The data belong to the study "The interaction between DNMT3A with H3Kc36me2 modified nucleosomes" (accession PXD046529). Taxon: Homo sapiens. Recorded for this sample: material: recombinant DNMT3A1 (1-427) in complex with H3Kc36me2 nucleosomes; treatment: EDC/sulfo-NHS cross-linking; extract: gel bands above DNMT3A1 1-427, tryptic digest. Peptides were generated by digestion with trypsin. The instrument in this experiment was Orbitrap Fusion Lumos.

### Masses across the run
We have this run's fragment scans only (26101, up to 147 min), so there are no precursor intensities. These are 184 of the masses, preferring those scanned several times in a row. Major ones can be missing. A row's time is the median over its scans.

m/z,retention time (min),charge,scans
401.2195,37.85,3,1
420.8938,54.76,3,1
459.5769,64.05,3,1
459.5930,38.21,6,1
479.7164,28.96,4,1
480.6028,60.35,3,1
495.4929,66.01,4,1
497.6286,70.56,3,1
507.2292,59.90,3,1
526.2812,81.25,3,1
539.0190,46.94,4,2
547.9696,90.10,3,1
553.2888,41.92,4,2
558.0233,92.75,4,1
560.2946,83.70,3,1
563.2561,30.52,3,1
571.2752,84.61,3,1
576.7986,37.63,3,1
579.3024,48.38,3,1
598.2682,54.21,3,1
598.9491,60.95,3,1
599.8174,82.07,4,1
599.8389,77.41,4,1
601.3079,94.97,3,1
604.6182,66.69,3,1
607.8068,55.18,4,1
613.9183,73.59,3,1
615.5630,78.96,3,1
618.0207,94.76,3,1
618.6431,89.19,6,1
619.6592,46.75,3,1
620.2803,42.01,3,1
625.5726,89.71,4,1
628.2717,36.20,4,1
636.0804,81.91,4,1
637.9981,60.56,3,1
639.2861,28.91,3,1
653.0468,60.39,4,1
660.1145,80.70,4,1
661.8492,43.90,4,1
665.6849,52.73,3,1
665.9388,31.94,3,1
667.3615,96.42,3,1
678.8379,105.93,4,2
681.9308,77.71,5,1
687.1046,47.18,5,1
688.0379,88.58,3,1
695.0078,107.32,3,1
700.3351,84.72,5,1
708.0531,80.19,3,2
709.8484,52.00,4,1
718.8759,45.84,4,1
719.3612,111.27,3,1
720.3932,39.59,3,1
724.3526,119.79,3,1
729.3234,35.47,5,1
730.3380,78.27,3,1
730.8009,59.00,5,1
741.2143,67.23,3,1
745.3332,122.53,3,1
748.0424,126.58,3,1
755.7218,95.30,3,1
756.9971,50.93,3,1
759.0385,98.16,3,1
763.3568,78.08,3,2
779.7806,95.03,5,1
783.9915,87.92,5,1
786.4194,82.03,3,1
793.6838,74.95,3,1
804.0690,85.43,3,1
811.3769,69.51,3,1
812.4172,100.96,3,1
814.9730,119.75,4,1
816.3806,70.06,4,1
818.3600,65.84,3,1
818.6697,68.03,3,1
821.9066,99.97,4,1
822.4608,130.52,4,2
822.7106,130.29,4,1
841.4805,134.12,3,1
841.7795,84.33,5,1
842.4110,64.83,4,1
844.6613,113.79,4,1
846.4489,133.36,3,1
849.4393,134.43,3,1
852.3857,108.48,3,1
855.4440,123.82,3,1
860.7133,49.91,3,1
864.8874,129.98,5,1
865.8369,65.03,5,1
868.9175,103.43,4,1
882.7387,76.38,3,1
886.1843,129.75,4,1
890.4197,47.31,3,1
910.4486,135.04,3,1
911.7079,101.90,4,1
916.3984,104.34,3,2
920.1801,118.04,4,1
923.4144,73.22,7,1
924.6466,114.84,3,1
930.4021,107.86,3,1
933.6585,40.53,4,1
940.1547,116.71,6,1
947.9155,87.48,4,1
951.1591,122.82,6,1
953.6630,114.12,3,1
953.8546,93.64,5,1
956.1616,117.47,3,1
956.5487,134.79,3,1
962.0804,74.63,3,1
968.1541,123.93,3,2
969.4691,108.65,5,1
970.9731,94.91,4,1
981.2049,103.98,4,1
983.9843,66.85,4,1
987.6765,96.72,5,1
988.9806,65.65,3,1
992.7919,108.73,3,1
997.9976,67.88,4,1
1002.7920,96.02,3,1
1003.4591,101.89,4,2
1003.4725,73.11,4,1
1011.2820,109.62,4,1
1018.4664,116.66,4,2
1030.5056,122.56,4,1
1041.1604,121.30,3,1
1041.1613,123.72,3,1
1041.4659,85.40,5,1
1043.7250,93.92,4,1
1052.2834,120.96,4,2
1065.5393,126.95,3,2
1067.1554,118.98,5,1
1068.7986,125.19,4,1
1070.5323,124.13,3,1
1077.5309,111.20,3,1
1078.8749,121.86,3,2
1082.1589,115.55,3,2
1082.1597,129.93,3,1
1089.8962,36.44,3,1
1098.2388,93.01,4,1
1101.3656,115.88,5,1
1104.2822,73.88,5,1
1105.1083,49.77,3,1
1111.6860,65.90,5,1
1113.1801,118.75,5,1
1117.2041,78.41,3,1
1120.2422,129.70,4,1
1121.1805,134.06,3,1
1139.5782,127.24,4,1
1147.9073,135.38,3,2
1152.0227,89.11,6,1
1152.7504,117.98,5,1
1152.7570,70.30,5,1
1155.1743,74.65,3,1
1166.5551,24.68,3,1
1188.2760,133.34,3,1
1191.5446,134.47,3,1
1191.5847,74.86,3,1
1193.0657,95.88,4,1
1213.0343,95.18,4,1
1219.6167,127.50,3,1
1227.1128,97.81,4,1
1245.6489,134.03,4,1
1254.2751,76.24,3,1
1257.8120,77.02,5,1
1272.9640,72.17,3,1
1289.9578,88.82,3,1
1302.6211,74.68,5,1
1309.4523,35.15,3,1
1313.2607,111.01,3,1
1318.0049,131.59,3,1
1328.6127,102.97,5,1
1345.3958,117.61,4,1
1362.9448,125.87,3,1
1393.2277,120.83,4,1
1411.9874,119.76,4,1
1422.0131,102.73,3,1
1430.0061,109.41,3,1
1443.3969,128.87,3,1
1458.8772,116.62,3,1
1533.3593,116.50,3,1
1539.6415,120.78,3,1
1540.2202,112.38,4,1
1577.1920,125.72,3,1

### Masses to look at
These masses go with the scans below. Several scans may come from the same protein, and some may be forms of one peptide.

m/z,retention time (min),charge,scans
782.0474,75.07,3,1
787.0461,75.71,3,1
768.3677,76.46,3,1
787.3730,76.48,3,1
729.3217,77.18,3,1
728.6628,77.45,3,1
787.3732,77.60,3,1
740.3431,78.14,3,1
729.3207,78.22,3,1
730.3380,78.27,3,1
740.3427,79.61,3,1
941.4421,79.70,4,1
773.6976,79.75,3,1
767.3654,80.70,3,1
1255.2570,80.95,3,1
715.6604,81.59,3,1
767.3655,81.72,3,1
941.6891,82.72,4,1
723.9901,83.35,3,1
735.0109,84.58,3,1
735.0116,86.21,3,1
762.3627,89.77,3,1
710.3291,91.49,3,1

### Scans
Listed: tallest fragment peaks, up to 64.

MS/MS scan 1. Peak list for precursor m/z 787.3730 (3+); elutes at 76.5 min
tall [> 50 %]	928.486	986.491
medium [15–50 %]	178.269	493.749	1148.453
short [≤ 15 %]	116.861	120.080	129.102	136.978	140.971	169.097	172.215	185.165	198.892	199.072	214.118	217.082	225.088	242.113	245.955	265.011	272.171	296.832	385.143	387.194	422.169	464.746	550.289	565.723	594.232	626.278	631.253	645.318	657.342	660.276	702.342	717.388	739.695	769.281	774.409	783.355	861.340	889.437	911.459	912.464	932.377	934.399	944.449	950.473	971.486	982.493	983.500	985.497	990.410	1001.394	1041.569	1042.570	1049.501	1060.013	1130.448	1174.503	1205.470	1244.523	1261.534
Marked peaks: none
Assignment: no confident match

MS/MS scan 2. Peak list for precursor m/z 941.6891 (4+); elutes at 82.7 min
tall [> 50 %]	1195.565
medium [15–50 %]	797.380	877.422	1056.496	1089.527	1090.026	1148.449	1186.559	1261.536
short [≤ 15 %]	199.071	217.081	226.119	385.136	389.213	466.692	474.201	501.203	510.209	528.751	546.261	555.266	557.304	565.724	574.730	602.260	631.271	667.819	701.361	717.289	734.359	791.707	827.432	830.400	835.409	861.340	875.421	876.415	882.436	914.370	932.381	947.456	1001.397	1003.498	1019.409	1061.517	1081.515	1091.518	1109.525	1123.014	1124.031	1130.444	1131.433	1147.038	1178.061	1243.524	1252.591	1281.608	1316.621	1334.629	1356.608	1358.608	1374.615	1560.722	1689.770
Marked peaks: none
Assignment: unidentified

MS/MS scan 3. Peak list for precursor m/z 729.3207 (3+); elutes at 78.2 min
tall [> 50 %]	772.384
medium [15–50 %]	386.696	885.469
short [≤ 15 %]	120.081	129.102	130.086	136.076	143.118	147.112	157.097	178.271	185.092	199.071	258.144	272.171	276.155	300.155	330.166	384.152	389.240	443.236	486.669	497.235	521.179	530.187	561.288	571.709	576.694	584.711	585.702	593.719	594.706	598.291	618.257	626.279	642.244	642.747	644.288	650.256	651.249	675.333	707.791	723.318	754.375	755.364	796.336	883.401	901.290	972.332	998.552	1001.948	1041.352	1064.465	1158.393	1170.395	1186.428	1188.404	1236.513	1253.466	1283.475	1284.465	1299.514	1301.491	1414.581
Marked peaks: 147.112 = y1 | 276.155 = y2 | 389.240 = y3 | 561.288 = y5 | 675.333 = y6 | 772.384 = y7 | 386.696 = y7(2+) | 885.469 = y8 | 443.236 = y8(2+) | 998.552 = y9 | 185.092 = b2 | 618.257 = b6 | 901.290 = b9 | 972.332 = b10 | 1188.404 = b12 | 1301.491 = b13 | 1414.581 = b14 | 129.102 = y1-H2O | 130.086 = y1-NH3 | 258.144 = y2-H2O | 754.375 = y7-H2O | 755.364 = y7-NH3 | 1041.352 = b11-H2O | 1170.395 = b12-H2O | 1283.475 = b13-H2O | 1284.465 = b13-NH3 | 157.097 = a2 | 723.318 = parent-H2O(3+) | 330.166 = internal SEL | 384.152 = internal PNGD | 497.235 = internal PNGDL | 626.279 = internal PNGDLE
Assignment: SPSM[Oxidation]AQDSGASELLPNGDLEK with an aluminium ion in place of three protons (+23.958 Da) (unlocalised)
Conf.: fairly confident, 90%
Source protein: DNA (cytosine-5)-methyltransferase 3A (DNMT3A, Q9Y6K1)

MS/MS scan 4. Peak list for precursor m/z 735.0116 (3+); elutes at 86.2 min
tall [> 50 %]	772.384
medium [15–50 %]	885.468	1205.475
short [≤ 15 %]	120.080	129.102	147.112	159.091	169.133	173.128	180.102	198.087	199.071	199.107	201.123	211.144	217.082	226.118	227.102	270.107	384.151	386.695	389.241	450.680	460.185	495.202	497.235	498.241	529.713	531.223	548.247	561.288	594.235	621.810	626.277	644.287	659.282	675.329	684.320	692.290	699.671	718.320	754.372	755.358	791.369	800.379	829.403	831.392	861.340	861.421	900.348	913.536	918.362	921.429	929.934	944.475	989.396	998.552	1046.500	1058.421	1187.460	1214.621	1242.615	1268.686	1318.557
Compared with scan 3, the neutral mass is about 17.07 Da heavier. Recurring here: that scan's y1, y3, y5, y6, y7, y7(2+), y8 and y9. Shifted by that mass: that scan's b9 to 918.362, b10 to 989.396, b12 to 1205.475, b13 to 1318.557.
Marked peaks: 147.112 = y1 | 389.241 = y3 | 561.288 = y5 | 675.329 = y6 | 772.384 = y7 | 386.695 = y7(2+) | 885.468 = y8 | 998.552 = y9 | 1214.621 = y11 | 460.185 = b4 | 531.223 = b5 | 659.282 = b6 | 861.340 = b8 | 918.362 = b9 | 989.396 = b10 | 1205.475 = b12 | 1318.557 = b13 | 129.102 = y1-H2O | 754.372 = y7-H2O | 755.358 = y7-NH3 | 900.348 = b9-H2O | 1058.421 = b11-H2O | 1187.460 = b12-H2O | 199.071 = internal SE-H2O | 211.144 = internal LP | 217.082 = internal SE | 384.151 = internal PNGD | 497.235 = internal PNGDL | 626.277 = internal PNGDLE
Assignment: [Carbamidomethyl]-SPSMAQDSGASELLPNGDLEK
Conf.: tentative, 55%
Also possible: SPSM[Carbamidomethyl]AQDSGASELLPNGDLEK - doubtful, 15%
Source protein: DNA (cytosine-5)-methyltransferase 3A (DNMT3A, Q9Y6K1), if the peptide is right

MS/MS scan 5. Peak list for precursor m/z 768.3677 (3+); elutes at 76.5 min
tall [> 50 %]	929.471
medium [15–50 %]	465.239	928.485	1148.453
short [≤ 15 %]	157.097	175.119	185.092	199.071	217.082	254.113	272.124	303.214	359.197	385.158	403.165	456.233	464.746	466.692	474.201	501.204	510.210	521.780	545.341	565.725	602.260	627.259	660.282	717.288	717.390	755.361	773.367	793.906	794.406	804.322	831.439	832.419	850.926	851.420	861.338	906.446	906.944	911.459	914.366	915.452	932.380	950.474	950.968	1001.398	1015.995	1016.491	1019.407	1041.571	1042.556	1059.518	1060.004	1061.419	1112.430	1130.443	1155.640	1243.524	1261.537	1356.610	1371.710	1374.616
Marked peaks: 175.119 = y1 | 303.214 = y2 | 545.341 = y4 | 717.390 = y6 | 359.197 = y6(2+) | 832.419 = y7 | 929.471 = y8 | 465.239 = y8(2+) | 1042.556 = y9 | 521.780 = y9(2+) | 1155.640 = y10 | 1371.710 = y12 | 793.906 = y15(2+) | 851.420 = y16(2+) | 915.452 = y17(2+) | 950.968 = y18(2+) | 1016.491 = y19(2+) | 1060.004 = y20(2+) | 185.092 = b2 | 272.124 = b3 | 403.165 = b4 | 474.201 = b5 | 602.260 = b6 | 717.288 = b7 | 804.322 = b8 | 861.338 = b9 | 932.380 = b10 | 1019.407 = b11 | 1148.453 = b12 | 1261.537 = b13 | 1374.616 = b14 | 911.459 = y8-H2O | 456.233 = y8-H2O(2+) | 906.446 = y17-H2O(2+) | 906.944 = y17-NH3(2+) | 254.113 = b3-H2O | 385.158 = b4-H2O | 914.366 = b10-H2O | 1001.398 = b11-H2O | 1130.443 = b12-H2O | 1243.524 = b13-H2O | 1356.610 = b14-H2O | 157.097 = a2 | 199.071 = internal SE-H2O | 217.082 = internal SE | 627.259 = internal PN[Deamidated]GDLE | 794.406 = y15(2+) iso1
Assignment: SPSMAQDSGASELLPN[Deamidated]GDLEKR
Conf.: fairly confident, 95%
Source protein: DNA (cytosine-5)-methyltransferase 3A (DNMT3A, Q9Y6K1)

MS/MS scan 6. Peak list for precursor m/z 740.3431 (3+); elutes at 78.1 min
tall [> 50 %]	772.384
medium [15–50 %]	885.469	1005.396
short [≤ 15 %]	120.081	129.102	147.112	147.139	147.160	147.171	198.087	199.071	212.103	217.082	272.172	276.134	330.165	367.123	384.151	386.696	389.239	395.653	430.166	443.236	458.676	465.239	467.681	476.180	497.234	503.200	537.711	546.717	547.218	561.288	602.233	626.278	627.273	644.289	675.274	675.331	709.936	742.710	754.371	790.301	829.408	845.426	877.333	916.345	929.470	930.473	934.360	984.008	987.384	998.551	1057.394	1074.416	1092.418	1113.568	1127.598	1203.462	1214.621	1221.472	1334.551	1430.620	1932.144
Against scan 3, the neutral mass is about 33.07 Da heavier. Shared peaks include scan 3's y3, y5, y6, y7, y7(2+), y8, y8(2+) and y9. Moved by the same mass: that scan's b9 to 934.360, b10 to 1005.396, b12 to 1221.472, b13 to 1334.551.
Marked peaks: 147.112 = y1 | 389.239 = y3 | 561.288 = y5 | 675.331 = y6 | 772.384 = y7 | 386.696 = y7(2+) | 885.469 = y8 | 443.236 = y8(2+) | 998.551 = y9 | 1127.598 = y10 | 1214.621 = y11 | 476.180 = b4 | 547.218 = b5 | 675.274 = b6 | 790.301 = b7 | 877.333 = b8 | 934.360 = b9 | 1005.396 = b10 | 1092.418 = b11 | 1221.472 = b12 | 1334.551 = b13 | 129.102 = y1-H2O | 754.371 = y7-H2O | 916.345 = b9-H2O | 987.384 = b10-H2O | 1074.416 = b11-H2O | 1203.462 = b12-H2O | 1430.620 = b14-NH3 | 199.071 = internal SE-H2O | 212.103 = internal PN | 217.082 = internal SE | 330.165 = internal SEL | 384.151 = internal PNGD | 497.234 = internal PNGDL | 626.278 = internal PNGDLE
Assignment: [Carbamidomethyl]-SPSM[Oxidation]AQDSGASELLPNGDLEK
Conf.: tentative, 55%
Source protein: DNA (cytosine-5)-methyltransferase 3A (DNMT3A, Q9Y6K1), if the peptide is right

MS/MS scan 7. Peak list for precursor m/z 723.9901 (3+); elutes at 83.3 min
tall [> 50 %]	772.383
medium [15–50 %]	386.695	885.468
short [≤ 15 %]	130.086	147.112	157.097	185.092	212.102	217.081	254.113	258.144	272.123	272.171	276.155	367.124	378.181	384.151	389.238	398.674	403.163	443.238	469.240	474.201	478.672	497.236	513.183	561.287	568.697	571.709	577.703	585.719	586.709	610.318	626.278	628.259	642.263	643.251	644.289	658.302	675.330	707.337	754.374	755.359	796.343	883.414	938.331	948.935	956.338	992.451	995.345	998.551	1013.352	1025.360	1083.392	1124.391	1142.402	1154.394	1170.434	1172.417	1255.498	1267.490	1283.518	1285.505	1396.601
Compared with scan 3, this peptide measures about 15.99 Da lighter. The peaks in common include scan 3's y3, y5, y6, y7, y7(2+), y8, y8(2+) and y9. Shifted by that mass: scan 3's b10 to 956.338, b12 to 1172.417, b13 to 1285.505.
Marked peaks: 147.112 = y1 | 276.155 = y2 | 389.238 = y3 | 561.287 = y5 | 675.330 = y6 | 772.383 = y7 | 386.695 = y7(2+) | 885.468 = y8 | 443.238 = y8(2+) | 998.551 = y9 | 185.092 = b2 | 272.123 = b3 | 403.163 = b4 | 474.201 = b5 | 956.338 = b10 | 1172.417 = b12 | 1285.505 = b13 | 130.086 = y1-NH3 | 258.144 = y2-H2O | 658.302 = y6-NH3 | 754.374 = y7-H2O | 755.359 = y7-NH3 | 378.181 = y7-NH3(2+) | 254.113 = b3-H2O | 938.331 = b10-H2O | 1025.360 = b11-H2O | 1154.394 = b12-H2O | 1267.490 = b13-H2O | 157.097 = a2 | 212.102 = internal PN | 217.081 = internal SE | 384.151 = internal PNGD | 497.236 = internal PNGDL | 626.278 = internal PNGDLE
Assignment: SPSMAQDSGASELLPNGDLEK plus an aluminium ion in place of three protons (+23.958 Da), site not determined
Conf.: fairly confident, 90%
Source protein: DNA (cytosine-5)-methyltransferase 3A (DNMT3A, Q9Y6K1)

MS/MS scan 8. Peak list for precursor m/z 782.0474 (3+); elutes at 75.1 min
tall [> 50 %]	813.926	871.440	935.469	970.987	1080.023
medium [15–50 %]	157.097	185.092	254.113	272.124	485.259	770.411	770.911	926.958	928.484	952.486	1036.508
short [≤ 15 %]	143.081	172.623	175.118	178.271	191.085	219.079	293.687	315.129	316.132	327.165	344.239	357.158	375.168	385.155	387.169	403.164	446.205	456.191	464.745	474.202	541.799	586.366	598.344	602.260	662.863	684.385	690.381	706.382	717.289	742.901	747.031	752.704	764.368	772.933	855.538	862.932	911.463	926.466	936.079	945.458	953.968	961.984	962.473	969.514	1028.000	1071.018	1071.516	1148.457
Marked peaks: none
Assignment: no confident match

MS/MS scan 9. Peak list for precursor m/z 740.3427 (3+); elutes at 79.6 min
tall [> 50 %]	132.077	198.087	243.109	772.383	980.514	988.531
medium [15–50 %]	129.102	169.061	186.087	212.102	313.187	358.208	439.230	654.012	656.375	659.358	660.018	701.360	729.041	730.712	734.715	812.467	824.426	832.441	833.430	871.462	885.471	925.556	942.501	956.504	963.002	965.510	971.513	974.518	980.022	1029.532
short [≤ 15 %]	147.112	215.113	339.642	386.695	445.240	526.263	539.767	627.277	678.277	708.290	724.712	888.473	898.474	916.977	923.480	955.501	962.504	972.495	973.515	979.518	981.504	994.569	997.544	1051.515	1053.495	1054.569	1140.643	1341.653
Marked peaks: 147.112 = y1 | 772.383 = y7 | 386.695 = y7(2+) | 885.471 = y8 | 129.102 = y1-H2O
Assignment: [Carbamidomethyl]-SPSM[Oxidation]AQDSGASELLPNGDLEK
Conf.: doubtful, 15%
Also possible: SPSM[Oxidation]AQDSGASE[Carbamidomethyl]LLPNGDLEK - doubtful, 10%; SPSM[Oxidation]AQD[Carbamidomethyl]SGASELLPNGDLEK - doubtful, 10%
Source protein: DNA (cytosine-5)-methyltransferase 3A (DNMT3A, Q9Y6K1), if the peptide is right

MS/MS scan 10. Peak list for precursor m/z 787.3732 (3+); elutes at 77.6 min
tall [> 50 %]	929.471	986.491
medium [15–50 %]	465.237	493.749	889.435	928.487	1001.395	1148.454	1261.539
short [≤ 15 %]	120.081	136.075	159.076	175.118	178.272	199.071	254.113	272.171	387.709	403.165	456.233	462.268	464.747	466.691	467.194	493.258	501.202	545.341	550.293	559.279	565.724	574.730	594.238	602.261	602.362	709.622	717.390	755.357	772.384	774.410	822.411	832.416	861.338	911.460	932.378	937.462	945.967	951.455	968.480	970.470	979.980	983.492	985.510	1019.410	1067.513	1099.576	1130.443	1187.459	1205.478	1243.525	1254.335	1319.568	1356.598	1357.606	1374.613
Marked peaks: none
Assignment: unassigned

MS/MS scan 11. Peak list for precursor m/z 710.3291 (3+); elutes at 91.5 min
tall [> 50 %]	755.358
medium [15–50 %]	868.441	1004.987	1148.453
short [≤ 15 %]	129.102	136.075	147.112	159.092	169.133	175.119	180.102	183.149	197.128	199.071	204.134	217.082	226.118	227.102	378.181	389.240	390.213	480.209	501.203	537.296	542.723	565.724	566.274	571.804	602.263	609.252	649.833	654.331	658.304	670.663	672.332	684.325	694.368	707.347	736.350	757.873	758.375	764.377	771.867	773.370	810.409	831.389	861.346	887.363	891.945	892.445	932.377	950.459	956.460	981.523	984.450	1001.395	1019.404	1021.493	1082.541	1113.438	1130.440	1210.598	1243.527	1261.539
Against scan 5, the neutral mass is about 174.12 Da lighter. Shared peaks include that scan's b6, b9, b10, b11, b12 and b13. Moved by the same mass, divided by the ion's charge: that scan's y7 to 658.304 (y6 here), y8 to 755.358 (y7 here), y8(2+) to 378.181 (y7(2+) here), y9 to 868.441 (y8 here), y10 to 981.523 (y9 here).
Marked peaks: 147.112 = y1 | 389.240 = y3 | 658.304 = y6 | 755.358 = y7 | 378.181 = y7(2+) | 868.441 = y8 | 981.523 = y9 | 602.263 = b6 | 861.346 = b9 | 932.377 = b10 | 1019.404 = b11 | 1148.453 = b12 | 1261.539 = b13 | 129.102 = y1-H2O | 654.331 = y13-H2O(2+) | 1001.395 = b11-H2O | 1130.440 = b12-H2O | 1243.527 = b13-H2O | 199.071 = internal SE-H2O | 217.082 = internal SE | 480.209 = internal PN[Ammonia-loss]GDL | 609.252 = internal PN[Ammonia-loss]GDLE
Assignment: SPSMAQDSGASELLPN[Ammonia-loss]GDLEK
Conf.: leaning, 70%
Source protein: DNA (cytosine-5)-methyltransferase 3A (DNMT3A, Q9Y6K1), if the peptide is right

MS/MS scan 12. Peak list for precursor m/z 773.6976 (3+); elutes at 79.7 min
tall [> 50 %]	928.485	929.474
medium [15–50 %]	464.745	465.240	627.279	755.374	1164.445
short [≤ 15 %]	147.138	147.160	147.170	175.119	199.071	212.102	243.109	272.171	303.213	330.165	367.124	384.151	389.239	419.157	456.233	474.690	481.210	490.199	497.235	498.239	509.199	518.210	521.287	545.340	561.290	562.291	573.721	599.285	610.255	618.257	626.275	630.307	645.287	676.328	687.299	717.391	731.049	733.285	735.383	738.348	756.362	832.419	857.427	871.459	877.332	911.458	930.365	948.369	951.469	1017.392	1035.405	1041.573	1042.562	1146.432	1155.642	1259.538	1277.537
Compared with scan 5, the neutral mass is about 15.99 Da heavier. Recurring here: scan 5's y2, y4, y6, y7, y8, y8(2+), y9 and y10. Moved by the same mass: that scan's b4 to 419.157, b5 to 490.199, b6 to 618.257, b7 to 733.285, b9 to 877.332.
Marked peaks: 175.119 = y1 | 303.213 = y2 | 545.340 = y4 | 717.391 = y6 | 832.419 = y7 | 929.474 = y8 | 465.240 = y8(2+) | 1042.562 = y9 | 1155.642 = y10 | 419.157 = b4 | 490.199 = b5 | 618.257 = b6 | 733.285 = b7 | 877.332 = b9 | 948.369 = b10 | 1035.405 = b11 | 1164.445 = b12 | 1277.537 = b13 | 911.458 = y8-H2O | 456.233 = y8-H2O(2+) | 930.365 = b10-H2O | 1017.392 = b11-H2O | 1146.432 = b12-H2O | 1259.538 = b13-H2O | 330.165 = internal SEL
Assignment: SPSM[Oxidation]AQDSGASELLPN[Deamidated]GDLEKR
Conf.: fairly confident, 90%
Also possible: PSSM[Oxidation]AQDSGASELLPN[Deamidated]GDLEKR - doubtful, 5%
Source protein: DNA (cytosine-5)-methyltransferase 3A (DNMT3A, Q9Y6K1)

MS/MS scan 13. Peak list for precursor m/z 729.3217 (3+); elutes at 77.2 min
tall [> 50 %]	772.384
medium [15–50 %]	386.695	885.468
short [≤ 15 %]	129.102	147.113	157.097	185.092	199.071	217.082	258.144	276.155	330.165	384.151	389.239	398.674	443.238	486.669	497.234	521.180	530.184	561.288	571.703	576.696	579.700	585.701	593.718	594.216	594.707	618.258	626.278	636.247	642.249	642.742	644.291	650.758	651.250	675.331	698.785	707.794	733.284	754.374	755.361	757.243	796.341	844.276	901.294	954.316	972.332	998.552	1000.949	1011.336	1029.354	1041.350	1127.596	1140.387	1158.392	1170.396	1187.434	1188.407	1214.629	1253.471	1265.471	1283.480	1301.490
Same precursor as scan 3. Shared peaks include that scan's y3, y5, y6, y7, y7(2+), y8, y8(2+) and y9.
Marked peaks: 147.113 = y1 | 276.155 = y2 | 389.239 = y3 | 561.288 = y5 | 675.331 = y6 | 772.384 = y7 | 386.695 = y7(2+) | 885.468 = y8 | 443.238 = y8(2+) | 998.552 = y9 | 1127.596 = y10 | 1214.629 = y11 | 185.092 = b2 | 618.258 = b6 | 757.243 = b7 | 844.276 = b8 | 901.294 = b9 | 972.332 = b10 | 1188.407 = b12 | 1301.490 = b13 | 129.102 = y1-H2O | 258.144 = y2-H2O | 754.374 = y7-H2O | 755.361 = y7-NH3 | 954.316 = b10-H2O | 1041.350 = b11-H2O | 1170.396 = b12-H2O | 1283.480 = b13-H2O | 157.097 = a2 | 199.071 = internal SE-H2O | 217.082 = internal SE | 330.165 = internal SEL | 384.151 = internal PNGD | 497.234 = internal PNGDL | 626.278 = internal PNGDLE
Assignment: SPSM[Oxidation]AQDSGASELLPNGDLEK and an aluminium ion in place of three protons (+23.958 Da), position not fixed by the fragments
Conf.: fairly confident, 90%
Source protein: DNA (cytosine-5)-methyltransferase 3A (DNMT3A, Q9Y6K1)

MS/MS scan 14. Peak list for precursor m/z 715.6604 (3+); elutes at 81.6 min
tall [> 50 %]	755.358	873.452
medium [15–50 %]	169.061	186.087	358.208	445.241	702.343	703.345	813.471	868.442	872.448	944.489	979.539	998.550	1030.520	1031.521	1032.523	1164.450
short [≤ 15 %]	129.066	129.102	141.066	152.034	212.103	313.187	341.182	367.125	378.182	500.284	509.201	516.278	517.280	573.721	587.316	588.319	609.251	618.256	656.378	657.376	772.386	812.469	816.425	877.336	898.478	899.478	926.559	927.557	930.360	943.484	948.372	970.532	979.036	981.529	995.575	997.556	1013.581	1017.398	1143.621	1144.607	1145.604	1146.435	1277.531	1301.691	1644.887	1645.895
Marked peaks: 755.358 = y7 | 378.182 = y7(2+) | 868.442 = y8 | 981.529 = y9 | 618.256 = b6 | 877.336 = b9 | 948.372 = b10 | 1164.450 = b12 | 1277.531 = b13 | 129.102 = y1-H2O | 930.360 = b10-H2O | 1017.398 = b11-H2O | 1146.435 = b12-H2O | 367.125 = internal PN[Ammonia-loss]GD | 609.251 = internal PN[Ammonia-loss]GDLE
Assignment: SPSM[Oxidation]AQDSGASELLPN[Ammonia-loss]GDLEK
Conf.: doubtful, 35%
Source protein: DNA (cytosine-5)-methyltransferase 3A (DNMT3A, Q9Y6K1), if the peptide is right

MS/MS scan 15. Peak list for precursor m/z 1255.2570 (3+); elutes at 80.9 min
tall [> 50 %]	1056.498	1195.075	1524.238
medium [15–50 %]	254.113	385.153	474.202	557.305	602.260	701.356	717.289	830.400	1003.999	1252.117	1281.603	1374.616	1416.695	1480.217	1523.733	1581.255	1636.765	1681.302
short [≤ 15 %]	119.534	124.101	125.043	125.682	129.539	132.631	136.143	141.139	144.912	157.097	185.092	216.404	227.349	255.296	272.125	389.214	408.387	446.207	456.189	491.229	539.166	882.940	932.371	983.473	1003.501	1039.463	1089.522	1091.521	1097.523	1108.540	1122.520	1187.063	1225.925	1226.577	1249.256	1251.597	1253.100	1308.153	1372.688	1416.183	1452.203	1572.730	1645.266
Marked peaks: none
Assignment: no peptide assigned

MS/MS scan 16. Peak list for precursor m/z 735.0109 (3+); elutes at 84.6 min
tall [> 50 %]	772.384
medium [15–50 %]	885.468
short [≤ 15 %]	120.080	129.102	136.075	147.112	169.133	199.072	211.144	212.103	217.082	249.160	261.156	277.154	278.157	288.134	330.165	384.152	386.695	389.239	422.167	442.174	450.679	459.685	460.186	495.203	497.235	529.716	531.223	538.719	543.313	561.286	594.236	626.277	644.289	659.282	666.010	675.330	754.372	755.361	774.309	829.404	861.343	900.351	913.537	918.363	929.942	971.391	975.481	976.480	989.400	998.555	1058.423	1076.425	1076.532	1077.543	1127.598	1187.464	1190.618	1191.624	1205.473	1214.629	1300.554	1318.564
Compared with scan 7, the neutral mass is about 33.06 Da heavier. Recurring here: scan 7's y1, y3, y5, y6, y7, y7(2+), y8 and y9. Moved by the same mass: scan 7's b10 to 989.400, b12 to 1205.473, b13 to 1318.564.
Marked peaks: 147.112 = y1 | 389.239 = y3 | 561.286 = y5 | 675.330 = y6 | 772.384 = y7 | 386.695 = y7(2+) | 885.468 = y8 | 998.555 = y9 | 1127.598 = y10 | 1214.629 = y11 | 460.186 = b4 | 531.223 = b5 | 659.282 = b6 | 774.309 = b7 | 861.343 = b8 | 918.363 = b9 | 989.400 = b10 | 1076.425 = b11 | 1205.473 = b12 | 1318.564 = b13 | 129.102 = y1-H2O | 754.372 = y7-H2O | 755.361 = y7-NH3 | 442.174 = b4-H2O | 900.351 = b9-H2O | 971.391 = b10-H2O | 1058.423 = b11-H2O | 1187.464 = b12-H2O | 1300.554 = b13-H2O | 199.072 = internal SE-H2O | 211.144 = internal LP | 212.103 = internal PN | 217.082 = internal SE | 330.165 = internal SEL | 384.152 = internal PNGD | 497.235 = internal PNGDL | 626.277 = internal PNGDLE
Assignment: [Carbamidomethyl]-SPSMAQDSGASELLPNGDLEK
Conf.: tentative, 55%
Also possible: SPSM[Carbamidomethyl]AQDSGASELLPNGDLEK - doubtful, 15%
Source protein: DNA (cytosine-5)-methyltransferase 3A (DNMT3A, Q9Y6K1), if the peptide is right

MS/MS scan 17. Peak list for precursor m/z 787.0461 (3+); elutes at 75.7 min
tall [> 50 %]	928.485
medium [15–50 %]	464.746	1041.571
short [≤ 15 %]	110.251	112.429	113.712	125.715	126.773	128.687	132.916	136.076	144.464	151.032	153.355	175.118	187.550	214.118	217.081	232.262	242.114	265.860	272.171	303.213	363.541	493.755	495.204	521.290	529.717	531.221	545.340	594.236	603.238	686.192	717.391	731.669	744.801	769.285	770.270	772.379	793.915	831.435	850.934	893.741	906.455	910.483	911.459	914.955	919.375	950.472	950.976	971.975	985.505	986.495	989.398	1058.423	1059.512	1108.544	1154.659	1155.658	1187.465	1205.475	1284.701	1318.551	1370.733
Against scan 5, the neutral mass is about 56.04 Da heavier. Recurring here: scan 5's y1, y2, y4 and y6.
Marked peaks: 175.118 = y1 | 303.213 = y2 | 545.340 = y4 | 717.391 = y6 | 831.435 = y7 | 928.485 = y8 | 464.746 = y8(2+) | 1041.571 = y9 | 521.290 = y9(2+) | 1154.659 = y10 | 1370.733 = y12 | 850.934 = y16(2+) | 914.955 = y17(2+) | 950.472 = y18(2+) | 1059.512 = y20(2+) | 242.114 = b2 | 531.221 = b5 | 989.398 = b10 | 1205.475 = b12 | 1318.551 = b13 | 910.483 = y8-H2O | 911.459 = y8-NH3 | 906.455 = y17-NH3(2+) | 1058.423 = b11-H2O | 1187.465 = b12-H2O | 214.118 = a2 | 217.081 = internal SE | 950.976 = y18(2+) iso1 | 1155.658 = y10 iso1
Assignment: [Carbamidomethyl]-SPSMAQDSGASELLPNGDLEKR
Conf.: tentative, 60%
Source protein: DNA (cytosine-5)-methyltransferase 3A (DNMT3A, Q9Y6K1), if the peptide is right

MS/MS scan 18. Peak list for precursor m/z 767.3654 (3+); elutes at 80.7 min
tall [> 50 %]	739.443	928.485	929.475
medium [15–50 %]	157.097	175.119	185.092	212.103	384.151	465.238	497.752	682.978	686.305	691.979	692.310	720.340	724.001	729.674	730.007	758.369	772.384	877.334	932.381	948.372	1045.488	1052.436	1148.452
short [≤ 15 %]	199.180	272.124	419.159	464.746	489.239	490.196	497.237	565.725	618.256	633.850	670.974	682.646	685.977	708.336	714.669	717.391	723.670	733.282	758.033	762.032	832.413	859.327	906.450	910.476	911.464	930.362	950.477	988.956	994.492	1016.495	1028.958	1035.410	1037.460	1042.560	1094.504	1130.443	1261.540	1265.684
Against scan 12, this peptide measures about 19.00 Da lighter. Shared peaks include scan 12's b5, b6, b7, b9, b10, b11, y1 and y6.
Marked peaks: 175.119 = y1 | 717.391 = y6 | 928.485 = y8 | 464.746 = y8(2+) | 1265.684 = y11 | 185.092 = b2 | 272.124 = b3 | 419.159 = b4 | 490.196 = b5 | 618.256 = b6 | 733.282 = b7 | 877.334 = b9 | 948.372 = b10 | 1035.410 = b11 | 910.476 = y8-H2O | 911.464 = y8-NH3 | 859.327 = b9-H2O | 930.362 = b10-H2O | 157.097 = a2 | 384.151 = internal PNGD | 497.237 = internal PNGDL
Assignment: SPSM[Oxidation]AQDSGASE[Dehydrated]LLPNGDLEKR
Conf.: leaning, 75%
Also possible: SPSM[Oxidation]AQDSGAS[Dehydrated]ELLPNGDLEKR - doubtful, 10%
Source protein: DNA (cytosine-5)-methyltransferase 3A (DNMT3A, Q9Y6K1), if the peptide is right

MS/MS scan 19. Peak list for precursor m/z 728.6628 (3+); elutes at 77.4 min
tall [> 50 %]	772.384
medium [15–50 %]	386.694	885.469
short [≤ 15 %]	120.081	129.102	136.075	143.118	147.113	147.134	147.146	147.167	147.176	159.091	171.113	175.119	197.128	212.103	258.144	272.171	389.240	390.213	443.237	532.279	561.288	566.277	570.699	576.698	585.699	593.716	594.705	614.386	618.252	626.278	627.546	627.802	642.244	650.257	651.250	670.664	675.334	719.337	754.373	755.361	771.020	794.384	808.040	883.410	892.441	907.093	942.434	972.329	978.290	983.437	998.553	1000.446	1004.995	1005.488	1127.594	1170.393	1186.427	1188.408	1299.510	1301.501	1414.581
Compared with scan 3, the neutral mass is about 1.97 Da lighter. The peaks in common include scan 3's y3, y5, y6, y7, y7(2+), y8, y8(2+) and y9. Shifted by that mass: scan 3's b12 to 1186.427, b13 to 1299.510.
Marked peaks: 147.113 = y1 | 389.240 = y3 | 561.288 = y5 | 675.334 = y6 | 772.384 = y7 | 386.694 = y7(2+) | 885.469 = y8 | 443.237 = y8(2+) | 998.553 = y9 | 1127.594 = y10 | 883.410 = y17(2+) | 1000.446 = y19(2+) | 618.252 = b6 | 1186.427 = b12 | 1299.510 = b13 | 129.102 = y1-H2O | 258.144 = y2-H2O | 754.373 = y7-H2O | 755.361 = y7-NH3 | 212.103 = internal PN | 626.278 = internal PNGDLE
Assignment: SPSM[Oxidation]AQDSGASELLPNGDLEK plus a sodium ion in place of a proton (+21.982 Da), site not determined
Conf.: fairly confident, 90%
Source protein: DNA (cytosine-5)-methyltransferase 3A (DNMT3A, Q9Y6K1)

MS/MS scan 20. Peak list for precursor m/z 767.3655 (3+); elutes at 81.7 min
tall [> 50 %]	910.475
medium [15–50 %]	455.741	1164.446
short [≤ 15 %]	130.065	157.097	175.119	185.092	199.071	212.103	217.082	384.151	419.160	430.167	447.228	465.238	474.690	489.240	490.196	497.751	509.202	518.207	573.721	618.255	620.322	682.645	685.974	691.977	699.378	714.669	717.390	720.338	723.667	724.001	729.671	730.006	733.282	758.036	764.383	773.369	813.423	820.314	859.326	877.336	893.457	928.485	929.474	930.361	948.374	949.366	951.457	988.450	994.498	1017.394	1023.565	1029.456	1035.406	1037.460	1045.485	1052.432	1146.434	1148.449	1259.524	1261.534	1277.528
Marked peaks: none
Assignment: unidentified

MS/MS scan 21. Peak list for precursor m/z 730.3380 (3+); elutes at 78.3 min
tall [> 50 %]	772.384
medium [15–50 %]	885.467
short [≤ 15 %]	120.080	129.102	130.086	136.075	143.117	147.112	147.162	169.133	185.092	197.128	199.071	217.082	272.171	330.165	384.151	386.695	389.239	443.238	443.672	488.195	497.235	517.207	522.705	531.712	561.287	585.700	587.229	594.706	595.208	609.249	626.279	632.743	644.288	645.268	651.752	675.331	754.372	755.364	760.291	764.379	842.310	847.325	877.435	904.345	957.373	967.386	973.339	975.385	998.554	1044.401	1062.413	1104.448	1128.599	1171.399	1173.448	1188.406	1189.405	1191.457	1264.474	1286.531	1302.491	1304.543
Marked peaks: 147.112 = y1 | 389.239 = y3 | 561.287 = y5 | 675.331 = y6 | 772.384 = y7 | 386.695 = y7(2+) | 885.467 = y8 | 443.238 = y8(2+) | 998.554 = y9 | 517.207 = b5 | 645.268 = b6 | 760.291 = b7 | 847.325 = b8 | 904.345 = b9 | 975.385 = b10 | 1062.413 = b11 | 1191.457 = b12 | 1304.543 = b13 | 129.102 = y1-H2O | 130.086 = y1-NH3 | 754.372 = y7-H2O | 755.364 = y7-NH3 | 957.373 = b10-H2O | 1044.401 = b11-H2O | 1173.448 = b12-H2O | 1286.531 = b13-H2O | 185.092 = internal PS | 199.071 = internal SE-H2O | 217.082 = internal SE | 330.165 = internal SEL | 384.151 = internal PNGD | 497.235 = internal PNGDL | 626.279 = internal PNGDLE
Assignment: [Carbamyl]-SPSMAQDSGASELLPNGDLEK
Conf.: doubtful, 35%
Source protein: DNA (cytosine-5)-methyltransferase 3A (DNMT3A, Q9Y6K1), if the peptide is right

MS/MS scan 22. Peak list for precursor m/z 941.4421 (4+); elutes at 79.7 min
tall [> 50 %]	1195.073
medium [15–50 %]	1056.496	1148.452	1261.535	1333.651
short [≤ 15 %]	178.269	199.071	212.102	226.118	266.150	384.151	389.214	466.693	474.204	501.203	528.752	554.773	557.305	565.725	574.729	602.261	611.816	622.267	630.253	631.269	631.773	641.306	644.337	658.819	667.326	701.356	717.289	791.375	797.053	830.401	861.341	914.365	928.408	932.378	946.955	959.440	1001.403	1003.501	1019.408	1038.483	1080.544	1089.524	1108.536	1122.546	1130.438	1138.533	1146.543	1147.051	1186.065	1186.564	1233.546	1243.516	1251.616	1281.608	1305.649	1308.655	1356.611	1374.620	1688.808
Marked peaks: 389.214 = y4 | 557.305 = y6 | 644.337 = y7 | 701.356 = y8 | 830.401 = y9 | 959.440 = y10 | 1056.496 = y11 | 528.752 = y11(2+) | 1281.608 = y13 | 641.306 = y13(2+) | 946.955 = y18(2+) | 1003.501 = y19(2+) | 1089.524 = y21(2+) | 1146.543 = y22(2+) | 1195.073 = y23(2+) | 797.053 = y23(3+) | 1251.616 = y24(2+) | 474.204 = b5 | 602.261 = b6 | 717.289 = b7 | 861.341 = b9 | 932.378 = b10 | 1019.408 = b11 | 1148.452 = b12 | 1261.535 = b13 | 1374.620 = b14 | 1186.065 = b23(2+) | 1038.483 = y11-H2O | 1186.564 = y23-NH3(2+) | 914.365 = b10-H2O | 1001.403 = b11-H2O | 1130.438 = b12-H2O | 1243.516 = b13-H2O | 1356.611 = b14-H2O | 1233.546 = a13 | 199.071 = internal SE[Dehydrated] | 212.102 = internal PN | 226.118 = internal PQ | 384.151 = internal PNGD | 630.253 = internal PSMAQD | 1147.051 = y22(2+) iso1
Assignment: SPSMAQDSGASELLPNGDLEKRSE[Dehydrated]PQPEEGSPAGGQK
Conf.: tentative, 45%
Also possible: SPSMAQDSGASELLPNGDLE[Dehydrated]KRSEPQPEEGSPAGGQK - doubtful, 20%; SPSMAQDSGASELLPNGDLEKRS[Dehydrated]EPQPEEGSPAGGQK - doubtful, 15%
Source protein: DNA (cytosine-5)-methyltransferase 3A (DNMT3A, Q9Y6K1), if the peptide is right

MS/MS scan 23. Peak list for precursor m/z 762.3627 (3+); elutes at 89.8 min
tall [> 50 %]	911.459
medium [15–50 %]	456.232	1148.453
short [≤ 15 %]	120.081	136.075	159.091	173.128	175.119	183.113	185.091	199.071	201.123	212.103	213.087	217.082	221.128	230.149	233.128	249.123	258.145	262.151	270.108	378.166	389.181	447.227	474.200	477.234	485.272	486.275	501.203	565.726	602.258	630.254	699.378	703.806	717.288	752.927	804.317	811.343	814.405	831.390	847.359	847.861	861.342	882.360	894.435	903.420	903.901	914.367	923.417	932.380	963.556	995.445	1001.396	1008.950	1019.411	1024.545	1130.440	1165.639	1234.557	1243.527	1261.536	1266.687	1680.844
Marked peaks: none
Assignment: no confident match

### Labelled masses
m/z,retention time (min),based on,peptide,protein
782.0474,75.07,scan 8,unknown,-
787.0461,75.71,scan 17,[Carbamidomethyl]-SPSMAQDSGASELLPNGDLEKR (uncertain),"DNMT3A, if the peptide is right"
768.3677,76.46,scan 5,SPSMAQDSGASELLPN[Deamidated]GDLEKR,DNMT3A
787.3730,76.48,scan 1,unknown,-
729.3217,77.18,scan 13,SPSM[Oxidation]AQDSGASELLPNGDLEK with an aluminium ion in place of three protons (+23.958 Da); the site is not settled,DNMT3A
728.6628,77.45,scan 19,"SPSM[Oxidation]AQDSGASELLPNGDLEK, carrying a sodium ion in place of a proton (+21.982 Da) at an undetermined site",DNMT3A
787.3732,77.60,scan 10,unknown,-
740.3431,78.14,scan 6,[Carbamidomethyl]-SPSM[Oxidation]AQDSGASELLPNGDLEK (uncertain),"DNMT3A, if the peptide is right"
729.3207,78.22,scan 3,"SPSM[Oxidation]AQDSGASELLPNGDLEK and an aluminium ion in place of three protons (+23.958 Da), position not fixed by the fragments",DNMT3A
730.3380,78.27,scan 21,[Carbamyl]-SPSMAQDSGASELLPNGDLEK (only a guess),"DNMT3A, if the peptide is right"
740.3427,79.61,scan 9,[Carbamidomethyl]-SPSM[Oxidation]AQDSGASELLPNGDLEK (only a guess),"DNMT3A, if the peptide is right"
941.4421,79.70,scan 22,SPSMAQDSGASELLPNGDLEKRSE[Dehydrated]PQPEEGSPAGGQK (only a guess),"DNMT3A, if the peptide is right"
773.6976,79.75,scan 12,SPSM[Oxidation]AQDSGASELLPN[Deamidated]GDLEKR,DNMT3A
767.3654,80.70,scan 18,SPSM[Oxidation]AQDSGASE[Dehydrated]LLPNGDLEKR (uncertain),"DNMT3A, if the peptide is right"
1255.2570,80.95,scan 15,unknown,-
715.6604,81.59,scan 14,SPSM[Oxidation]AQDSGASELLPN[Ammonia-loss]GDLEK (only a guess),"DNMT3A, if the peptide is right"
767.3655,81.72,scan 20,unknown,-
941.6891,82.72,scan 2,unknown,-
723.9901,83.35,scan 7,"SPSMAQDSGASELLPNGDLEK, carrying an aluminium ion in place of three protons (+23.958 Da) at an undetermined site",DNMT3A
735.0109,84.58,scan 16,[Carbamidomethyl]-SPSMAQDSGASELLPNGDLEK (uncertain),"DNMT3A, if the peptide is right"
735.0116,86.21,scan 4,[Carbamidomethyl]-SPSMAQDSGASELLPNGDLEK (uncertain),"DNMT3A, if the peptide is right"
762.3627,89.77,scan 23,unknown,-
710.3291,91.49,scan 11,SPSMAQDSGASELLPN[Ammonia-loss]GDLEK (uncertain),"DNMT3A, if the peptide is right"

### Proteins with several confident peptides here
- Scans 3, 5, 7, 12, 13 and 19: 2 peptides of DNA (cytosine-5)-methyltransferase 3A (DNMT3A, Q9Y6K1). These scans cover residues 75-96 of its 912 residues. Scans 4, 6, 9, 11, 14, 16, 17, 18, 21 and 22 may belong here too.